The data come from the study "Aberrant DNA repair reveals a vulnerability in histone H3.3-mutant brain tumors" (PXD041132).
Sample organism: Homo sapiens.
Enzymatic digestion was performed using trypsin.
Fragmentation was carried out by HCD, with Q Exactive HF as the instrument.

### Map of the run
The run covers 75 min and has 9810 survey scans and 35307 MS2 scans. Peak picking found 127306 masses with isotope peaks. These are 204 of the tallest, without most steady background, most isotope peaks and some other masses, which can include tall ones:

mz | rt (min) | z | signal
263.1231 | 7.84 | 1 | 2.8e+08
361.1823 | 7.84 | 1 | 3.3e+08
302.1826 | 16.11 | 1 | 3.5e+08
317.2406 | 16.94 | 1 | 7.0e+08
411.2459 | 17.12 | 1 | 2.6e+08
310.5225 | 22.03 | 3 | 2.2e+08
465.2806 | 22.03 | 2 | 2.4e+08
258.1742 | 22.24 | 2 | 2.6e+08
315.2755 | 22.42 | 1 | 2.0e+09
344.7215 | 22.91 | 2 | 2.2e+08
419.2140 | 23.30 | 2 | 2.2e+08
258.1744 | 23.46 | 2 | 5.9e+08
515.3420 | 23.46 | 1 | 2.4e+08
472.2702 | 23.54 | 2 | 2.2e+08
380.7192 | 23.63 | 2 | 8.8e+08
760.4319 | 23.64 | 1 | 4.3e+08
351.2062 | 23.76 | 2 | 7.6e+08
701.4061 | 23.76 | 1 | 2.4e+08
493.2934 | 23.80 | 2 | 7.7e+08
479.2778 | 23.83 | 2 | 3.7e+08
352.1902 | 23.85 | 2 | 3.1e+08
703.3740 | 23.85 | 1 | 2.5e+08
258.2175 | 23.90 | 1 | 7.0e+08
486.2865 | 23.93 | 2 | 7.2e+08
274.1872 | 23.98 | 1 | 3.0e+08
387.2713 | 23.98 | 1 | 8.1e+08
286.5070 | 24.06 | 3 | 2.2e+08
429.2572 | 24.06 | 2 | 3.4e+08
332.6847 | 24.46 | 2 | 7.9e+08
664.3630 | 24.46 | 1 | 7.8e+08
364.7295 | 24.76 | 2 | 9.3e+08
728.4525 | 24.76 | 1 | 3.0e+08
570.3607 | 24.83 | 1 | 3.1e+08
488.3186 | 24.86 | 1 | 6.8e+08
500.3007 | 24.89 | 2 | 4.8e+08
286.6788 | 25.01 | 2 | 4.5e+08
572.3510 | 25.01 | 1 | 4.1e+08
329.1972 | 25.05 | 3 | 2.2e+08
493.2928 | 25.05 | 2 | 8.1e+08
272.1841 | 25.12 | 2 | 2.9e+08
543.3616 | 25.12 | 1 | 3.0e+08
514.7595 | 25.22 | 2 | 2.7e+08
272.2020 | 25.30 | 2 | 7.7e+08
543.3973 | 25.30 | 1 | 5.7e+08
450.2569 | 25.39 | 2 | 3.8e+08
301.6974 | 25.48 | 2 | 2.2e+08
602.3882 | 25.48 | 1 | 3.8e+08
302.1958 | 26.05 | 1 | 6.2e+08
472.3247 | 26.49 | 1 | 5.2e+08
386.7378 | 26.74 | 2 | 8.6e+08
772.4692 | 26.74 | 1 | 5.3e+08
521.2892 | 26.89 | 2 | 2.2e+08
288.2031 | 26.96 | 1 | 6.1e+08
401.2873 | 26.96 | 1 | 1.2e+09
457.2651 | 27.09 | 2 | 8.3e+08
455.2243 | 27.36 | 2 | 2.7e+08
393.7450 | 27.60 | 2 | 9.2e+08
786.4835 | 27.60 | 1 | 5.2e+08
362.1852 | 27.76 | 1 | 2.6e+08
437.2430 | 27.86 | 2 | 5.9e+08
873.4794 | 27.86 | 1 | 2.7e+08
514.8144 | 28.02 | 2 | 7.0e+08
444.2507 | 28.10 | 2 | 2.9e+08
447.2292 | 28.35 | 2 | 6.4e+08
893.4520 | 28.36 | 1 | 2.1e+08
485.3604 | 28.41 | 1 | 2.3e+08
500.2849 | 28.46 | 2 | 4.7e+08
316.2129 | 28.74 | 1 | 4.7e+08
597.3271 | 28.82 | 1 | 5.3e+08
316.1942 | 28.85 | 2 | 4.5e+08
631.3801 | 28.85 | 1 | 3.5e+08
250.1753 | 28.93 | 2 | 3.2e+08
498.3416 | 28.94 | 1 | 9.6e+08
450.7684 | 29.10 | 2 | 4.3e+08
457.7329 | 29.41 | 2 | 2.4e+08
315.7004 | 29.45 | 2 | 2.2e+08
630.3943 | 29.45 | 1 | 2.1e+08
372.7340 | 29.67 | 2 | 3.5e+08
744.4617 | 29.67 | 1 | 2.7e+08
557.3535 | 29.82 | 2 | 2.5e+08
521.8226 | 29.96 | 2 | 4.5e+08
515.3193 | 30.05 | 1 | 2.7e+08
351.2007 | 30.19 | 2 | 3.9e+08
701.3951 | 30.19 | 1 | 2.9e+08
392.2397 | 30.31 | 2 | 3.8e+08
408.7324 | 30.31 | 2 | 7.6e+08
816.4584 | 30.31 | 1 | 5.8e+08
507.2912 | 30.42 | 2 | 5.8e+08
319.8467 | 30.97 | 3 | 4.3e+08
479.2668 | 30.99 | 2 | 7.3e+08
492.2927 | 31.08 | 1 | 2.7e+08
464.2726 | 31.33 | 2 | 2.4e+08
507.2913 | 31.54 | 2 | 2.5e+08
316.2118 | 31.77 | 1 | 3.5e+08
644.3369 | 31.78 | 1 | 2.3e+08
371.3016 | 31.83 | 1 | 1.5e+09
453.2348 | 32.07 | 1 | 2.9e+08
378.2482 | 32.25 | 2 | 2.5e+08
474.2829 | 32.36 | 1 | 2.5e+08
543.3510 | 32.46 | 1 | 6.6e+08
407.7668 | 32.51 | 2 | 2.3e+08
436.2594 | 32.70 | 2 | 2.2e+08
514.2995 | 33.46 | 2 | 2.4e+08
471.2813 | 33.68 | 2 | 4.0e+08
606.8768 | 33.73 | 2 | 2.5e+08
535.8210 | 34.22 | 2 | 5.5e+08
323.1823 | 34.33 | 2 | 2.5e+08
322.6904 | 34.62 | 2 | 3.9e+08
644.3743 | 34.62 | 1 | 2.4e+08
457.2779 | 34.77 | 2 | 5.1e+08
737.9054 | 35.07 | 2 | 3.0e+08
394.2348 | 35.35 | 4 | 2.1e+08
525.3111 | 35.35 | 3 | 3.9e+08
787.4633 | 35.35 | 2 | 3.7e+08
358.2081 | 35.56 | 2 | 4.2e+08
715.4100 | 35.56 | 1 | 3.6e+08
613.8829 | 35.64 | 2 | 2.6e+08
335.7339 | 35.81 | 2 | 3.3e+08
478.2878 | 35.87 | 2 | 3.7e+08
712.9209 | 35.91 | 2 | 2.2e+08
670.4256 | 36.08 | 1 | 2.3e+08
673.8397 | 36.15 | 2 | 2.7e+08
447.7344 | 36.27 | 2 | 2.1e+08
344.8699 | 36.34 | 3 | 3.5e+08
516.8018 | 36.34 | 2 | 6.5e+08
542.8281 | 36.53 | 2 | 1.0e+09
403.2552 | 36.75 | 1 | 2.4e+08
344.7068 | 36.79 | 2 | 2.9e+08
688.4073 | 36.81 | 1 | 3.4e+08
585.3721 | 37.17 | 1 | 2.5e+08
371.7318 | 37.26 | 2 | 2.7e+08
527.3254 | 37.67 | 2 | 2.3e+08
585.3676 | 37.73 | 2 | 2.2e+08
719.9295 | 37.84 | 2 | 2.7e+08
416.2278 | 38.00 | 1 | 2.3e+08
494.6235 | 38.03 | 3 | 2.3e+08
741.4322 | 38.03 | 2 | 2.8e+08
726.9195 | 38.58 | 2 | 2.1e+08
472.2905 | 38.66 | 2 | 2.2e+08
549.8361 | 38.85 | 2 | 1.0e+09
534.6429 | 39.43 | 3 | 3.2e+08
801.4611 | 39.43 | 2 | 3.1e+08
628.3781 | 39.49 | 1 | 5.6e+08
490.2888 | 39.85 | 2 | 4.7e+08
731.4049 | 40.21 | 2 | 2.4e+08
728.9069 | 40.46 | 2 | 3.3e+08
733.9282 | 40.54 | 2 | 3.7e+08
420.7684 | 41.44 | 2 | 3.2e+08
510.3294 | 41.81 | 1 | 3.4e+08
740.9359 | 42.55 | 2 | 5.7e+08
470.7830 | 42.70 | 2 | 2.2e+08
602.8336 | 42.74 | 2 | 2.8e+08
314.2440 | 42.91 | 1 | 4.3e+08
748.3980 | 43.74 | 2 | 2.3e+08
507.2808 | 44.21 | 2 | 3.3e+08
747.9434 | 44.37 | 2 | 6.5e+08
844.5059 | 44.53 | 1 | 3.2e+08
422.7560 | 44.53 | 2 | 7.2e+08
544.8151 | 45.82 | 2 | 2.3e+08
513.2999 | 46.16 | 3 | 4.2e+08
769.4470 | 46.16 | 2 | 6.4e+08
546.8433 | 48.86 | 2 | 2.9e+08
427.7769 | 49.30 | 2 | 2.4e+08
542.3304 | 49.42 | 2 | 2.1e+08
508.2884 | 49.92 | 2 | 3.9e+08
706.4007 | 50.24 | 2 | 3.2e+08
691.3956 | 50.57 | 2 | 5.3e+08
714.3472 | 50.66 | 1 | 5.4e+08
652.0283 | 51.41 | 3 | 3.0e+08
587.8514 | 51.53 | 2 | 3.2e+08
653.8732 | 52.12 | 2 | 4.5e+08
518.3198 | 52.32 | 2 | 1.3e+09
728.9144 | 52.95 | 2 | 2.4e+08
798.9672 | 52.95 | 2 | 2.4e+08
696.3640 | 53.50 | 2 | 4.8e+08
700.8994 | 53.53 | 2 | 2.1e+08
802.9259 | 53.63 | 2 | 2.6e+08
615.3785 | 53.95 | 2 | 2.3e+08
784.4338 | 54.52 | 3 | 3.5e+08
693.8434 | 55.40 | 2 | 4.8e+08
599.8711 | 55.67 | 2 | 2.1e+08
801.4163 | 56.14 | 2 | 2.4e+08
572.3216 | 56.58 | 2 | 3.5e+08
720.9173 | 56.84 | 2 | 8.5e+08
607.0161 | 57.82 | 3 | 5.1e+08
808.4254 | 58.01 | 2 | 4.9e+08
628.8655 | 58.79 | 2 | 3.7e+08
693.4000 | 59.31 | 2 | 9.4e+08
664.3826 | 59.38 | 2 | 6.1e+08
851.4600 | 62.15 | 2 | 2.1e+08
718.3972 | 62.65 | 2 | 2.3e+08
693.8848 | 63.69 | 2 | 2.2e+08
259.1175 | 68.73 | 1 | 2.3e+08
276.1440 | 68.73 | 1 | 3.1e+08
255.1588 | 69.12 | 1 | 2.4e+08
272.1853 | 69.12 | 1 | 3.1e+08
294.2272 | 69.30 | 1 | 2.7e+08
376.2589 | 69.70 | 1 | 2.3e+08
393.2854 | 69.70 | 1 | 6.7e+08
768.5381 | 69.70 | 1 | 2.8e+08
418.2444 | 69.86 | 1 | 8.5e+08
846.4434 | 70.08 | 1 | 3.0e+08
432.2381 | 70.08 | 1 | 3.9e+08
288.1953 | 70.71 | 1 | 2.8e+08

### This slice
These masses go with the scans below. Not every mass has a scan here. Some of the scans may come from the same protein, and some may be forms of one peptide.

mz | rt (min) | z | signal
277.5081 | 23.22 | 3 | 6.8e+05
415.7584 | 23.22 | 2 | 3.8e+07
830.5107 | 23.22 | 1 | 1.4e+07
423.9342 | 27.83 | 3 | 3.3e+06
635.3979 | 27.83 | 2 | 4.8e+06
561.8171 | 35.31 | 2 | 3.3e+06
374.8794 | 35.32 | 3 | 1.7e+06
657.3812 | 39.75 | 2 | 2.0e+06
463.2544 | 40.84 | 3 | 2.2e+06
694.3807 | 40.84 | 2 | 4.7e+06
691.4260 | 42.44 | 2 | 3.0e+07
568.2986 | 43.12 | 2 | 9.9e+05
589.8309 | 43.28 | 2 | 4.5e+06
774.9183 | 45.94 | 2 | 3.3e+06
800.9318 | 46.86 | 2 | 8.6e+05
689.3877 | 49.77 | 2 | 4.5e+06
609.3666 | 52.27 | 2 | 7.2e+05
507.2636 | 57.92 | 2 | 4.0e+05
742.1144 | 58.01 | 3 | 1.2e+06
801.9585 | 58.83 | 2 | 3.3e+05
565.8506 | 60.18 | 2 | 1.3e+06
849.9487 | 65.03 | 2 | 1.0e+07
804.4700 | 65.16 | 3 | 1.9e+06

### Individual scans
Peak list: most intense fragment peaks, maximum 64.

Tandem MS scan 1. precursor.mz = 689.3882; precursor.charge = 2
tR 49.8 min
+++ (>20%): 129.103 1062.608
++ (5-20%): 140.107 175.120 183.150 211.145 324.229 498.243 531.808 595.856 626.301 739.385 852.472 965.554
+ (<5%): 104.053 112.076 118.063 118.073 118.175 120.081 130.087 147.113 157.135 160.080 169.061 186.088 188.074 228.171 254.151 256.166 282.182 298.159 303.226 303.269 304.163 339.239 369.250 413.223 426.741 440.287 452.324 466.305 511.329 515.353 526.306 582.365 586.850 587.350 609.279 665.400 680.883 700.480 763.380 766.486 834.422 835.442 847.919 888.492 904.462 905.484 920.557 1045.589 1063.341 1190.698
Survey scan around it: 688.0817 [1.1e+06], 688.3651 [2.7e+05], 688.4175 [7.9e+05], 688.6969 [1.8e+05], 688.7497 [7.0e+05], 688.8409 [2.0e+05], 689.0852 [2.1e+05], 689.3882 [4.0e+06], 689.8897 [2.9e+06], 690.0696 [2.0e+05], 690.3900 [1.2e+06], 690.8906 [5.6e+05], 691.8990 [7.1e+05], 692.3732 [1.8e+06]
Interpretation: not identified

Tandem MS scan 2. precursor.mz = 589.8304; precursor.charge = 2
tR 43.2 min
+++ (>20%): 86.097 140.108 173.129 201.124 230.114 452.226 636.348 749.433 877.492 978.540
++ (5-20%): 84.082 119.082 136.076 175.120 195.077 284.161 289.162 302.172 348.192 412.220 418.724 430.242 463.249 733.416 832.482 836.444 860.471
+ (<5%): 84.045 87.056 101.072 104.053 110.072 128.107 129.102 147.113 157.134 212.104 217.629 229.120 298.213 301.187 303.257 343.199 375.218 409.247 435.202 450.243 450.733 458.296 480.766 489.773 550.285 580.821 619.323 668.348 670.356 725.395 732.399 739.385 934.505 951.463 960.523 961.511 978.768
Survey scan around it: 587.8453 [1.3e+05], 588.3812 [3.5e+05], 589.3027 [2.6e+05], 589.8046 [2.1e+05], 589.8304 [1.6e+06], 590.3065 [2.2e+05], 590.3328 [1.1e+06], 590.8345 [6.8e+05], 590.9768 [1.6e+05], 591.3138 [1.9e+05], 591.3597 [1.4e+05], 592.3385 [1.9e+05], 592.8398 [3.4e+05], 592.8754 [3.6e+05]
Interpretation: SITQIK(prop)YNR (fairly high)
Identified fragments:
- Q-NH3 immonium, 84.045
- L/I immonium, 86.097
- N immonium, 87.056
- Q immonium, 101.072
- Y immonium, 136.076
- a2, 173.129
- y1, 175.120
- b2, 201.124
- int. TQ-H2O, 212.104
- int. TQ, 230.114
- b3-H2O, 284.161
- y2, 289.162
- int. IK(prop), 298.213
- b3, 302.172
- int. ITQ, 343.199
- int. K(prop)Y, 348.192
- y5++, 375.218
- b4-H2O, 412.220
- y3-NH3, 435.202
- y3, 452.226
- y7-H2O++, 480.766
- y7++, 489.773
- precursor-H2O++, 580.821
- y4-NH3, 619.323
- y4, 636.348
- y5-NH3, 732.399
- y5, 749.433
- y6-NH3, 860.471
- y6, 877.492
- y7-H2O, 960.523
- y7-NH3, 961.511
- y7, 978.540

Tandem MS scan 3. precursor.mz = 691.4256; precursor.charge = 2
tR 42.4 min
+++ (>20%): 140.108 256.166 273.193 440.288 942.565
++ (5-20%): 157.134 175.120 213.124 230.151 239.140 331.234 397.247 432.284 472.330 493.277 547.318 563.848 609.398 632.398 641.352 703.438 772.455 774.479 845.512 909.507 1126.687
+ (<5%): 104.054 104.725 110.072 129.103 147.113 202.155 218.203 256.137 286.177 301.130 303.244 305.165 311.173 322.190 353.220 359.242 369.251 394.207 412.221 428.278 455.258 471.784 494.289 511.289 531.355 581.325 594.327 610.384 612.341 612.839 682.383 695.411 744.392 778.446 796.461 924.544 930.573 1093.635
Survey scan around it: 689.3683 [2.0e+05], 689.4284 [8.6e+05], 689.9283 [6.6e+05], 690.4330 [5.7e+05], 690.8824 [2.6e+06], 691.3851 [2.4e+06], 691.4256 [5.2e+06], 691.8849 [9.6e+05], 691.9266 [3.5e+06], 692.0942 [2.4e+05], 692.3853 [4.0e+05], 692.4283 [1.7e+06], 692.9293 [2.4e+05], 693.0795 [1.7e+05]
Interpretation: AK(prop)LANPSIVTK(prop)K (low) or AK(prop)LAPNSIVTK(prop)K (very low)
These differ by one swap of neighbours.
Identified fragments for the leading candidate:
- y1-H2O, 129.103
- y1, 147.113
- b2-NH3, 239.140
- b2, 256.166
- int. TK(prop), 286.177
- y2, 331.234
- b3, 369.251
- int. PSIV, 397.247
- int. NPSI, 412.221
- y3, 432.284
- b4, 440.288
- y8++, 471.784
- y4, 531.355
- y10++, 563.848
- y8, 942.565
- y10, 1126.687

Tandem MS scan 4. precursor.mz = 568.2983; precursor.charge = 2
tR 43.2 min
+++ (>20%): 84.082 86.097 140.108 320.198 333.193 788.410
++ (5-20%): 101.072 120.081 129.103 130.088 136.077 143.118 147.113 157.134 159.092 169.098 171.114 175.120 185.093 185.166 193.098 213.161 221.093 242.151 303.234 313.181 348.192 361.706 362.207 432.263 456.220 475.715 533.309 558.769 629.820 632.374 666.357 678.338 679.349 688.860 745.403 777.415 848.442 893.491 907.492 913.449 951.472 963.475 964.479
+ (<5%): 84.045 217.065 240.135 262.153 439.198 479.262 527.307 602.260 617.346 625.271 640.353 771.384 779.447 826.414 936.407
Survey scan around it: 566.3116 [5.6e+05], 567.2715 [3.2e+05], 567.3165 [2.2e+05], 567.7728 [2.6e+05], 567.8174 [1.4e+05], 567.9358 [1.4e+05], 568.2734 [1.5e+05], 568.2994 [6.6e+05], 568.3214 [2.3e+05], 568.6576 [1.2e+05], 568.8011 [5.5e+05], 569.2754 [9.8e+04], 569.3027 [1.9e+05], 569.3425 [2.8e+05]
Interpretation: K(prop)YGNANVWK (fairly high)
Identified fragments:
- K-NH3 immonium, 84.082
- y1-H2O, 129.103
- y1-NH3, 130.088
- Y immonium, 136.077
- y1, 147.113
- a1, 157.134
- W immonium, 159.092
- a2, 320.198
- y2, 333.193
- b2, 348.192
- y3, 432.263
- y5, 617.346
- y7-NH3, 771.384
- y7, 788.410
- y8, 951.472

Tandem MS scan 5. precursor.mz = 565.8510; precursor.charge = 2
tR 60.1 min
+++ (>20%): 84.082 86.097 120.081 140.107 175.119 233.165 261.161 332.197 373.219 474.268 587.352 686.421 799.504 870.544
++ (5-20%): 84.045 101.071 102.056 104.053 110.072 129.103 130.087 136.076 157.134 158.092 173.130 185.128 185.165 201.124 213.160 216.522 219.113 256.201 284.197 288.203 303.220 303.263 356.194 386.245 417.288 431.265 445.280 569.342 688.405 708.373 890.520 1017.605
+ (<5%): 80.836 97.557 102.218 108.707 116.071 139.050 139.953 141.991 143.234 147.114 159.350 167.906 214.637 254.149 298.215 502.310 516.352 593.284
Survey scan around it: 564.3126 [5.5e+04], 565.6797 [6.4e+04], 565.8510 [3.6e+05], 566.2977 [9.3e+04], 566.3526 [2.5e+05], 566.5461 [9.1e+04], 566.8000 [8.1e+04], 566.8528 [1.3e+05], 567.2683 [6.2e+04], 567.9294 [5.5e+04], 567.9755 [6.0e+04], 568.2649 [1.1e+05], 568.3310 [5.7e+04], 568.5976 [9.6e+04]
Interpretation: LFALVLTPTR (high)
Identified fragments:
- L/I immonium, 86.097
- F immonium, 120.081
- int. AL-CO, 157.134
- y1-NH3, 158.092
- y1, 175.119
- int. AL, 185.128
- int. LV-CO, 185.165
- int. LV, 213.160
- int. FA, 219.113
- a2, 233.165
- b2, 261.161
- int. ALV, 284.197
- b3, 332.197
- y3-NH3, 356.194
- y3, 373.219
- a4, 417.288
- int. FALV, 431.265
- b4, 445.280
- y4, 474.268
- y5-H2O, 569.342
- y5, 587.352
- y6, 686.421
- y7, 799.504
- y8, 870.544
- y9, 1017.605

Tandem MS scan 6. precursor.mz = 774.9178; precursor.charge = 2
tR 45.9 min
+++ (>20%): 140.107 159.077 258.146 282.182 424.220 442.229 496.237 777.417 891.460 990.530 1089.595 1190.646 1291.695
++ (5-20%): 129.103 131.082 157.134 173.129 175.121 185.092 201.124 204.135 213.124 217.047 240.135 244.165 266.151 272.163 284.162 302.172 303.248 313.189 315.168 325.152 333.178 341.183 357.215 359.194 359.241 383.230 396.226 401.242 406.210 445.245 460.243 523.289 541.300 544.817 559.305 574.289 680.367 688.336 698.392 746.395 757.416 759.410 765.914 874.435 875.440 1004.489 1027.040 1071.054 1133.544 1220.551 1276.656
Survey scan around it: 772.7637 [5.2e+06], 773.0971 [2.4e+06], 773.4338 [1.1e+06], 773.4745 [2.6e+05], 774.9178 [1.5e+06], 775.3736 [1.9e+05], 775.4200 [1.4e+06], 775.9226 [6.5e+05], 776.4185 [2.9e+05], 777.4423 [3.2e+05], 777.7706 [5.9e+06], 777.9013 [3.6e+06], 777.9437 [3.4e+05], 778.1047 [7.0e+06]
Interpretation: SAVTTVVNPK(prop)YEGK (fairly high)
Identified fragments:
- y1-H2O, 129.103
- a2, 131.082
- b2, 159.077
- int. VT-CO, 173.129
- int. VT, 201.124
- y2, 204.135
- b3-H2O, 240.135
- b3, 258.146
- int. AVT, 272.163
- int. PK(prop), 282.182
- int. VTT-H2O, 284.162
- int. VTT, 302.172
- int. VVN, 313.189
- y3-H2O, 315.168
- y3, 333.178
- b4-H2O, 341.183
- b4, 359.194
- int. NPK(prop), 396.226
- int. VTTV, 401.242
- b5-H2O, 442.229
- int. PK(prop)Y, 445.245
- b5, 460.243
- y4, 496.237
- b6-H2O, 541.300
- int. PK(prop)YE, 574.289
- y5, 680.367
- y6-H2O, 759.410
- precursor-H2O++, 765.914
- y6, 777.417
- y7-NH3, 874.435
- y7, 891.460
- y8, 990.530
- y9, 1089.595
- y10, 1190.646
- y11, 1291.695

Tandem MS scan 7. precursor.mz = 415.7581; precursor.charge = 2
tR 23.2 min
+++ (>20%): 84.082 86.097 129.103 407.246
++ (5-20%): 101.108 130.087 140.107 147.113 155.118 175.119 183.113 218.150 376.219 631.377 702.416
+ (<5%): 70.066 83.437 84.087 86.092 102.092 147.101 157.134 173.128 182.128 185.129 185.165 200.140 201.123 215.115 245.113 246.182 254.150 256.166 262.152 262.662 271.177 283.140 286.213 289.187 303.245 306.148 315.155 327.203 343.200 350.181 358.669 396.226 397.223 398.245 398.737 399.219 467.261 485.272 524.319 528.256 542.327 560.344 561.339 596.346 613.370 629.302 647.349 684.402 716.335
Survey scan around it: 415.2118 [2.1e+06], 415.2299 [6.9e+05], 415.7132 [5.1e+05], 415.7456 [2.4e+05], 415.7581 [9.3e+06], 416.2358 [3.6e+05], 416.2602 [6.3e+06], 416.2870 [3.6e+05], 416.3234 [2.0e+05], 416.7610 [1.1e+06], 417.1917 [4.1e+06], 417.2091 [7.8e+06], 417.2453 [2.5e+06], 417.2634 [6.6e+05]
Interpretation: KAALTQAK (high)
Identified fragments:
- K-NH3 immonium, 84.082
- L/I immonium, 86.097
- a1, 101.108
- y1-H2O, 129.103
- y1-NH3, 130.087
- y1, 147.113
- b2-H2O, 182.128
- b2-NH3, 183.113
- b2, 200.140
- y2-NH3, 201.123
- y2, 218.150
- b3-NH3, 254.150
- int. AAL, 256.166
- b3, 271.177
- y7-NH3++, 343.200
- precursor-NH3++, 407.246
- y5-H2O, 542.327
- y5, 560.344
- b6-NH3, 596.346
- b6, 613.370
- y6, 631.377
- b7, 684.402
- y7, 702.416

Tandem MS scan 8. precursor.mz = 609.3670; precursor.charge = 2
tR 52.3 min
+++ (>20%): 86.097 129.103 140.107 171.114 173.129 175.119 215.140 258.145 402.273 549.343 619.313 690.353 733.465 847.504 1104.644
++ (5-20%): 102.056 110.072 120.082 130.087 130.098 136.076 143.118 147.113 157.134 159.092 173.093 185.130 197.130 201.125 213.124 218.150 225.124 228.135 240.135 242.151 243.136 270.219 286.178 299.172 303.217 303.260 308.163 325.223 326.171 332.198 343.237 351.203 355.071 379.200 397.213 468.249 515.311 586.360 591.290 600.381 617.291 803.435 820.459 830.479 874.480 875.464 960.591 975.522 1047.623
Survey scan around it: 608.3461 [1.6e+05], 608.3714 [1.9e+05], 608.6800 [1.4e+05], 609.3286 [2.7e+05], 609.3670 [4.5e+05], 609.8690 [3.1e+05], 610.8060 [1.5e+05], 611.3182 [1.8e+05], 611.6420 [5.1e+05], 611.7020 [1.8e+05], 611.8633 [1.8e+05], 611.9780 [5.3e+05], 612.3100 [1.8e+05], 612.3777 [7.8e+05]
Interpretation: LGSLNK(prop)FK(prop)AK (fairly high)
Identified fragments:
- L/I immonium, 86.097
- F immonium, 120.082
- y1-H2O, 129.103
- y1-NH3, 130.087
- a2, 143.118
- y1, 147.113
- b2, 171.114
- y2-NH3, 201.125
- y2, 218.150
- int. LN, 228.135
- b3-H2O, 240.135
- b3, 258.145
- int. NK(prop), 299.172
- int. K(prop)F, 332.198
- y3, 402.273
- b5-NH3, 468.249
- y8-H2O++, 515.311
- y4, 549.343
- y5, 733.465
- y6-NH3, 830.479
- y6, 847.504
- y7, 960.591
- y8, 1047.623
- y9, 1104.644

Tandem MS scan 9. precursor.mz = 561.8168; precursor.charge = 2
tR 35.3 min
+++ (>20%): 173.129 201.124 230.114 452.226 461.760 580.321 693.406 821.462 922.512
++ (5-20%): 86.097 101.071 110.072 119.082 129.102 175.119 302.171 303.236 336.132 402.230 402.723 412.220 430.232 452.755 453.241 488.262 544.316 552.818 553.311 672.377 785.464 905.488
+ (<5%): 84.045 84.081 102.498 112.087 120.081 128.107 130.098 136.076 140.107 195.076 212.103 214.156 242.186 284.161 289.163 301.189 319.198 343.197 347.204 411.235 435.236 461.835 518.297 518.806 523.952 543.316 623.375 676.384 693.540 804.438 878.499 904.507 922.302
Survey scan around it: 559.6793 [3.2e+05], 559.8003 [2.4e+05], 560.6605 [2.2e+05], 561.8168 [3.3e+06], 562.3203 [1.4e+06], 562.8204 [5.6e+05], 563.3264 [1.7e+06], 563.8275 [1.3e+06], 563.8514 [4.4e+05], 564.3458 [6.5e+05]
Against scan 2, the neutral mass is about 56.03 Da lighter. Shared peaks include that scan's b2, b3, y1, y2 and y3. Moved by the same mass, divided by the ion's charge: scan 2's y4 to 580.321, y5 to 693.406, y5++ to 347.204, y6 to 821.462, y7 to 922.512.
Interpretation: SITQIKYNR (high)
Identified fragments:
- Q-NH3 immonium, 84.045
- K-NH3 immonium, 84.081
- L/I immonium, 86.097
- Q immonium, 101.071
- R-NH3 immonium, 112.087
- Y immonium, 136.076
- a2, 173.129
- y1, 175.119
- b2, 201.124
- int. TQ-H2O, 212.103
- int. TQ, 230.114
- int. IK, 242.186
- b3-H2O, 284.161
- y2, 289.163
- b3, 302.171
- int. ITQ, 343.197
- y5++, 347.204
- y6-NH3++, 402.723
- y6++, 411.235
- b4-H2O, 412.220
- b4, 430.232
- y3, 452.226
- y7-H2O++, 452.755
- y7-NH3++, 453.241
- y7++, 461.760
- y8++, 518.297
- b5, 543.316
- precursor-H2O++, 552.818
- precursor-NH3++, 553.311
- y4, 580.321
- y5-NH3, 676.384
- y5, 693.406
- y6-NH3, 804.438
- y6, 821.462
- y7-H2O, 904.507
- y7-NH3, 905.488
- y7, 922.512

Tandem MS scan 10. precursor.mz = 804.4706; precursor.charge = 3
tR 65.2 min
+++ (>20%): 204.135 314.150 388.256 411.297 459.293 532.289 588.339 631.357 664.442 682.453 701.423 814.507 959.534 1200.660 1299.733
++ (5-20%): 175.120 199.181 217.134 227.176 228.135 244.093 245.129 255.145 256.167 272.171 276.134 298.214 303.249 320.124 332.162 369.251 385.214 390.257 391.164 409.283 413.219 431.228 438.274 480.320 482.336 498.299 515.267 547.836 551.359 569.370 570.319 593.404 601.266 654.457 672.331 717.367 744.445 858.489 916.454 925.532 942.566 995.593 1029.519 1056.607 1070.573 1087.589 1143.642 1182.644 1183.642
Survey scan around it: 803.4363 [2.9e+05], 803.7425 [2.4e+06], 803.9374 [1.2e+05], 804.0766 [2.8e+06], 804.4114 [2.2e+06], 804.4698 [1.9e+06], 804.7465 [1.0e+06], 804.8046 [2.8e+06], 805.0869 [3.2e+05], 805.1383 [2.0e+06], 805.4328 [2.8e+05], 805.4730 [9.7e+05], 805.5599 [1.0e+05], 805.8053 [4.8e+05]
Interpretation: LLK(prop)ASIPFSVVGSNQLIEAK(prop)GK (fairly high)
Identified fragments:
- a2, 199.181
- y2, 204.135
- int. PF-CO, 217.134
- b2, 227.176
- int. PF, 245.129
- int. K(prop)A, 256.167
- int. LK(prop), 298.214
- int. PFS-H2O, 314.150
- int. PFS, 332.162
- int. LK(prop)A, 369.251
- y3, 388.256
- b7++, 390.257
- b3, 411.297
- int. PFSV, 431.228
- y4, 459.293
- b4, 482.336
- b9-H2O++, 498.299
- b10-H2O++, 547.836
- b5-H2O, 551.359
- b5, 569.370
- y5, 588.339
- a6, 654.457
- b6-H2O, 664.442
- b6, 682.453
- y6, 701.423
- y7, 814.507
- y8-NH3, 925.532
- y8, 942.566
- b9-H2O, 995.593
- y9, 1056.607
- y10, 1143.642
- y11-H2O, 1182.644
- y11-NH3, 1183.642
- y11, 1200.660
- y12, 1299.733

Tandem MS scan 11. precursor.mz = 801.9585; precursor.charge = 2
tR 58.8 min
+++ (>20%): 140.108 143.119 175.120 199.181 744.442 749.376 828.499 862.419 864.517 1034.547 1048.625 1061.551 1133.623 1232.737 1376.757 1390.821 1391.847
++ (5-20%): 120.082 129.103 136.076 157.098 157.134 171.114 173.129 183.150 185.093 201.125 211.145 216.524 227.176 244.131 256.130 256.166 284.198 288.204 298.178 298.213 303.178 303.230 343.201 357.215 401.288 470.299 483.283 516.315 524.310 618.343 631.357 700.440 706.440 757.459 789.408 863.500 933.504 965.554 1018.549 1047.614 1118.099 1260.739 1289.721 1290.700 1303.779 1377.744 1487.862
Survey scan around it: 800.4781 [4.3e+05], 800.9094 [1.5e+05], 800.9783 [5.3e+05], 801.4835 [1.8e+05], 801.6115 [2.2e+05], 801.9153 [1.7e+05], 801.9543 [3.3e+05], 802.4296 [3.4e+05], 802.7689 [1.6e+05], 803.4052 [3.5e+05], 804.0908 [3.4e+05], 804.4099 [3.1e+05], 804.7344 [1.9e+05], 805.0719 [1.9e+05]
Interpretation: ILSGVVTK(prop)MK(prop)MQR (fairly high)
Identified fragments:
- y1, 175.120
- a2, 199.181
- b2, 227.176
- int. SGV, 244.131
- int. GVV, 256.166
- y2, 303.178
- int. SGVV, 343.201
- int. LSGV, 357.215
- b5, 470.299
- y4, 618.343
- y5, 749.376
- y6, 933.504
- y7, 1034.547
- y8, 1133.623
- y10, 1289.721
- y11, 1376.757

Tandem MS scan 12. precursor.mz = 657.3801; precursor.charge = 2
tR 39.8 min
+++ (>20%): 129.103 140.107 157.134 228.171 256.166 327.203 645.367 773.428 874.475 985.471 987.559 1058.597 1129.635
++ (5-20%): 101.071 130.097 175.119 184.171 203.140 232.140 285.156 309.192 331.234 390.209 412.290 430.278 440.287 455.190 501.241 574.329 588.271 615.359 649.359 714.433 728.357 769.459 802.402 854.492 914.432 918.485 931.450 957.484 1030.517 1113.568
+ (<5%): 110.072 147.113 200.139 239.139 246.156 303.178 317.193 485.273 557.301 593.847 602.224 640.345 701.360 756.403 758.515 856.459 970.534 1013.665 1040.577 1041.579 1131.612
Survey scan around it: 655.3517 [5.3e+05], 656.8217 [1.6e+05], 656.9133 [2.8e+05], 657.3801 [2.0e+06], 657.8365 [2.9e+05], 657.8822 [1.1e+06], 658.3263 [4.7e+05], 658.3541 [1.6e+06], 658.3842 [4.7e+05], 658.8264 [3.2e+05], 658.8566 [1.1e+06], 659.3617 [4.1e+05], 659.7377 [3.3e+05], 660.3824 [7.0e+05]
Interpretation: K(prop)AALTQAK(prop)SQR (fairly high)
Identified fragments:
- Q immonium, 101.071
- a1, 157.134
- y1, 175.119
- a2, 228.171
- b2-NH3, 239.139
- b2, 256.166
- y2, 303.178
- b3-H2O, 309.192
- b3, 327.203
- y3, 390.209
- a4, 412.290
- b4, 440.287
- int. TQAK(prop), 485.273
- y4-NH3, 557.301
- y4, 574.329
- y5, 645.367
- y6-NH3, 756.403
- y6, 773.428
- y7-H2O, 856.459
- y7, 874.475
- y8-NH3, 970.534
- y8, 987.559
- y9-H2O, 1040.577
- y9-NH3, 1041.579
- y9, 1058.597
- y10, 1129.635

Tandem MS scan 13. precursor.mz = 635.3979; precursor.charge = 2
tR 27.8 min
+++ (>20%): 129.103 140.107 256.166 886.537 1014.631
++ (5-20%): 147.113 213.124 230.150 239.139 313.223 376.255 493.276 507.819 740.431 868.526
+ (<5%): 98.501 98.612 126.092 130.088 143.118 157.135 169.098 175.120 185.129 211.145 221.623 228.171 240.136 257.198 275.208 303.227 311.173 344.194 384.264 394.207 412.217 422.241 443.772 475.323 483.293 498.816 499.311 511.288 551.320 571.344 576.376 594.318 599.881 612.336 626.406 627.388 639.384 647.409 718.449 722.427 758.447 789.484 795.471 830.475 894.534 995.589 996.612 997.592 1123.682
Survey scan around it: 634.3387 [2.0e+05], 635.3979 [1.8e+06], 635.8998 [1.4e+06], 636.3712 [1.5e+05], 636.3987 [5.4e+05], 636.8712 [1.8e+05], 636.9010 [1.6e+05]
Interpretation: AKLANPSIVTKK (fairly high) or AKLAPNSIVTKK (very low)
These differ by one swap of neighbours.
Identified fragments for the leading candidate:
- y1-H2O, 129.103
- y1-NH3, 130.088
- y1, 147.113
- y2-H2O, 257.198
- y2, 275.208
- b3, 313.223
- y3, 376.255
- b4, 384.264
- int. NPSI, 412.217
- y8++, 443.772
- y4, 475.323
- y11++, 599.881
- b8, 795.471
- y8-H2O, 868.526
- y8, 886.537
- b9, 894.534
- b10, 995.589
- b11, 1123.682

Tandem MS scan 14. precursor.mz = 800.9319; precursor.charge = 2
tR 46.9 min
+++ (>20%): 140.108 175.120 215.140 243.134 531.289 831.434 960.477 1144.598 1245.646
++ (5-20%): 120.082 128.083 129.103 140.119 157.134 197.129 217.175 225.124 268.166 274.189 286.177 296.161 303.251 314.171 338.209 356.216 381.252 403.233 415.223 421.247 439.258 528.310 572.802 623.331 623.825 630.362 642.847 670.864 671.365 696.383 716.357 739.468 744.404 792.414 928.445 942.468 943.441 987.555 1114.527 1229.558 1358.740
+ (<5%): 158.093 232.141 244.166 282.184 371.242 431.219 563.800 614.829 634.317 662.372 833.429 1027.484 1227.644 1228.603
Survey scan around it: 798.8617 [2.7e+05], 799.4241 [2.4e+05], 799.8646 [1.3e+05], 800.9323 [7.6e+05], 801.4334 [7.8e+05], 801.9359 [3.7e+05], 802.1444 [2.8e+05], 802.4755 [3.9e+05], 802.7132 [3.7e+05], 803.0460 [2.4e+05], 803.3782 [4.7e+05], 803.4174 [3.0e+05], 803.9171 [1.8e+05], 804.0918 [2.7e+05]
Interpretation: EILTK(prop)ESNVQEVR (fairly high)
Identified fragments:
- y1-NH3, 158.093
- y1, 175.120
- a2, 215.140
- b2-H2O, 225.124
- b2, 243.134
- int. TK(prop)-H2O, 268.166
- y2, 274.189
- int. TK(prop), 286.177
- int. K(prop)E-H2O, 296.161
- int. K(prop)E, 314.171
- b3-H2O, 338.209
- b3, 356.216
- y3, 403.233
- int. TK(prop)E, 415.223
- b4-H2O, 439.258
- y4, 531.289
- y9-H2O++, 563.800
- y9++, 572.802
- y10++, 623.331
- y5, 630.362
- y11-H2O++, 670.864
- y11-NH3++, 671.365
- y6, 744.404
- precursor-NH3++, 792.414
- y7, 831.434
- y8-H2O, 942.468
- y8-NH3, 943.441
- y8, 960.477
- y9, 1144.598
- y10-H2O, 1227.644
- y10-NH3, 1228.603
- y10, 1245.646
- y11, 1358.740

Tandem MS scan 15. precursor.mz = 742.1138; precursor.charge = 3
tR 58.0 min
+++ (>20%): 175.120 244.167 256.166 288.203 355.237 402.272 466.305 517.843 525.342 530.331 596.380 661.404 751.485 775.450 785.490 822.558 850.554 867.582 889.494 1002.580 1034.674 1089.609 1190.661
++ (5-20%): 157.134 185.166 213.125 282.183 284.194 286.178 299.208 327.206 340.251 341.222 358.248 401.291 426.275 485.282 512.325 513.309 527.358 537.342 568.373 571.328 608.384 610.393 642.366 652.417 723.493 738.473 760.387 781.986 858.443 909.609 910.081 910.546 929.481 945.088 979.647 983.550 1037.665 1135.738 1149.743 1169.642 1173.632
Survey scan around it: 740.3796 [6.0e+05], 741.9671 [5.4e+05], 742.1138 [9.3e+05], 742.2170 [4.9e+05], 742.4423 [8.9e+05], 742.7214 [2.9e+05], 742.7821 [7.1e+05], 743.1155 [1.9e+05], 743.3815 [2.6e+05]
Interpretation: K(prop)TRPLVVK(prop)TSLNNPYIIR (fairly high)
Identified fragments:
- a1, 157.134
- y1, 175.120
- b2, 286.178
- y2, 288.203
- y3, 401.291
- b8++, 517.843
- b9++, 568.373
- b5, 652.417
- y5, 661.404
- a6, 723.493
- b6, 751.485
- y6, 775.450
- a7, 822.558
- b7, 850.554
- y7, 889.494
- y8, 1002.580
- b8, 1034.674
- y9, 1089.609
- b9, 1135.738
- y10-NH3, 1173.632
- y10, 1190.661

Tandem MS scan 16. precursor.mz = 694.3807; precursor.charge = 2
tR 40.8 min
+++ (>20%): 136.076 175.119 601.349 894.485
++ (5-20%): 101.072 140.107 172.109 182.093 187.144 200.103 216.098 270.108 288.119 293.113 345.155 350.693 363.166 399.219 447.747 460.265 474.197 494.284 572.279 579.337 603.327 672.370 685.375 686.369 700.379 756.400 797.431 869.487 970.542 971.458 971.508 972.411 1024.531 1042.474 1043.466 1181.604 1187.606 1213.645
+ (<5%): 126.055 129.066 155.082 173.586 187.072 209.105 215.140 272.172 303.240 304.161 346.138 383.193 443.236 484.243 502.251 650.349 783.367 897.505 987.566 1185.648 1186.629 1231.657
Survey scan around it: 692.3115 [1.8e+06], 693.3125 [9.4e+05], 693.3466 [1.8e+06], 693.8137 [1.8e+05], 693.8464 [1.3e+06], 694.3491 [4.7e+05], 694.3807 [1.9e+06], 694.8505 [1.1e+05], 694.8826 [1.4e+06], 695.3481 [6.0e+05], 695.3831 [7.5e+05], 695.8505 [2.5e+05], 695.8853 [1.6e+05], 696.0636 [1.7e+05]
Interpretation: ADTLTLK(prop)ERER (fairly high)
Identified fragments:
- y1, 175.119
- b2, 187.072
- int. TL-CO, 187.144
- int. TL, 215.140
- b3-H2O, 270.108
- b3, 288.119
- y2, 304.161
- b4-H2O, 383.193
- y3-NH3, 443.236
- y3, 460.265
- b5-H2O, 484.243
- y7++, 494.284
- b5, 502.251
- y4-NH3, 572.279
- y9++, 601.349
- y10-NH3++, 650.349
- precursor-H2O++, 685.375
- y5-NH3, 756.400
- y6-NH3, 869.487
- y7-NH3, 970.542
- y7, 987.566
- a10, 1185.648
- b10, 1213.645

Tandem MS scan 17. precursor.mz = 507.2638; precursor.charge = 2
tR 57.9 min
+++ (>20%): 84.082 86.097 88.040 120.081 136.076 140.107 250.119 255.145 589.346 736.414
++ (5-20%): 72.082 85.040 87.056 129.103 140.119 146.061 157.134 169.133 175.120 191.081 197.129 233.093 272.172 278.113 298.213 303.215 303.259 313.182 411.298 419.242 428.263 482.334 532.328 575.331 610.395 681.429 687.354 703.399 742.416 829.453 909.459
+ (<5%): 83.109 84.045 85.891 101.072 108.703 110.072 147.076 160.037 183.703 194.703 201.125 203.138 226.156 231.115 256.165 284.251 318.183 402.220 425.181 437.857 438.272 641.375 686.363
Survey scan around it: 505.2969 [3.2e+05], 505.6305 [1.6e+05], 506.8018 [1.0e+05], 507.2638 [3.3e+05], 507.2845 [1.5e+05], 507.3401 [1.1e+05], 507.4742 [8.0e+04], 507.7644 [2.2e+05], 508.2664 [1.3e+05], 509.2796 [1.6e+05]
Interpretation: NYFGLFPR (high)
Identified fragments:
- L/I immonium, 86.097
- a1, 87.056
- F immonium, 120.081
- Y immonium, 136.076
- y1, 175.120
- a2, 250.119
- y2-NH3, 255.145
- y2, 272.172
- b2, 278.113
- int. FGL, 318.183
- y3-NH3, 402.220
- y3, 419.242
- b3, 425.181
- y4, 532.328
- y5, 589.346
- y6, 736.414

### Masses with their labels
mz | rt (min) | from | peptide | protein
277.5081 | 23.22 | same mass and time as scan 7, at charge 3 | KAALTQAK | RBM17
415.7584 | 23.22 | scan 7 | KAALTQAK | RBM17
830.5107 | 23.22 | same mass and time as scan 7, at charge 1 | KAALTQAK | RBM17
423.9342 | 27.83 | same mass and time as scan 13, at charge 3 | AKLANPSIVTKK | REV3L
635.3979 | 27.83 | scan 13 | AKLANPSIVTKK | REV3L
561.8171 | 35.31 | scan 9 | SITQIKYNR | EIF3I
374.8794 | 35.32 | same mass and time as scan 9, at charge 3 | SITQIKYNR | EIF3I
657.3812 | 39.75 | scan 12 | K(prop)AALTQAK(prop)SQR | RBM17
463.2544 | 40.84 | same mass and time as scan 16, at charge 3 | ADTLTLK(prop)ERER | SEPTIN2
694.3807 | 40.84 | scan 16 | ADTLTLK(prop)ERER | SEPTIN2
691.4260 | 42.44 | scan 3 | AK(prop)LANPSIVTK(prop)K (uncertain) | REV3L, if the peptide is right
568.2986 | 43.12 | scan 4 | K(prop)YGNANVWK | PPP2CA (or a close relative)
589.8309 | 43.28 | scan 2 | SITQIK(prop)YNR | EIF3I
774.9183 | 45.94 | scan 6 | SAVTTVVNPK(prop)YEGK | ITGB1
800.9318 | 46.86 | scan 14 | EILTK(prop)ESNVQEVR | PPP2CA (or a close relative)
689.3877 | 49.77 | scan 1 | no label | -
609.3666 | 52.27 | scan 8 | LGSLNK(prop)FK(prop)AK | DDX47
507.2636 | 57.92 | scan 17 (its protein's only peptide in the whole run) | NYFGLFPR | PPP1R13L (rests on one peptide)
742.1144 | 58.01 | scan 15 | K(prop)TRPLVVK(prop)TSLNNPYIIR | RPP38
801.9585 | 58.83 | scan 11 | ILSGVVTK(prop)MK(prop)MQR | RPS11
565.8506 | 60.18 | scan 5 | LFALVLTPTR | DDX47
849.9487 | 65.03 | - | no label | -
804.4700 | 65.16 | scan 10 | LLK(prop)ASIPFSVVGSNQLIEAK(prop)GK | SEPTIN2

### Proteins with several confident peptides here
- Scans 4 and 14: 2 peptides of Serine/threonine-protein phosphatase 2A catalytic subunit alpha isoform (PPP2CA, P67775). These scans cover residues 37-49 and 136-144 of its 309 residues. Each could also come from a close relative.
- Scans 5 and 8: 2 peptides of Probable ATP-dependent RNA helicase DDX47 (DDX47, Q9H0S4). These scans cover residues 93-102 and 303-312 of its 455 residues.
- Scans 7 and 12: 2 peptides of Splicing factor 45 (RBM17, Q96I25). These scans cover residues 34-44 of its 401 residues.
- Scans 10 and 16: 2 peptides of Septin-2 (SEPTIN2, Q15019). These scans cover residues 184-194 and 230-251 of its 361 residues.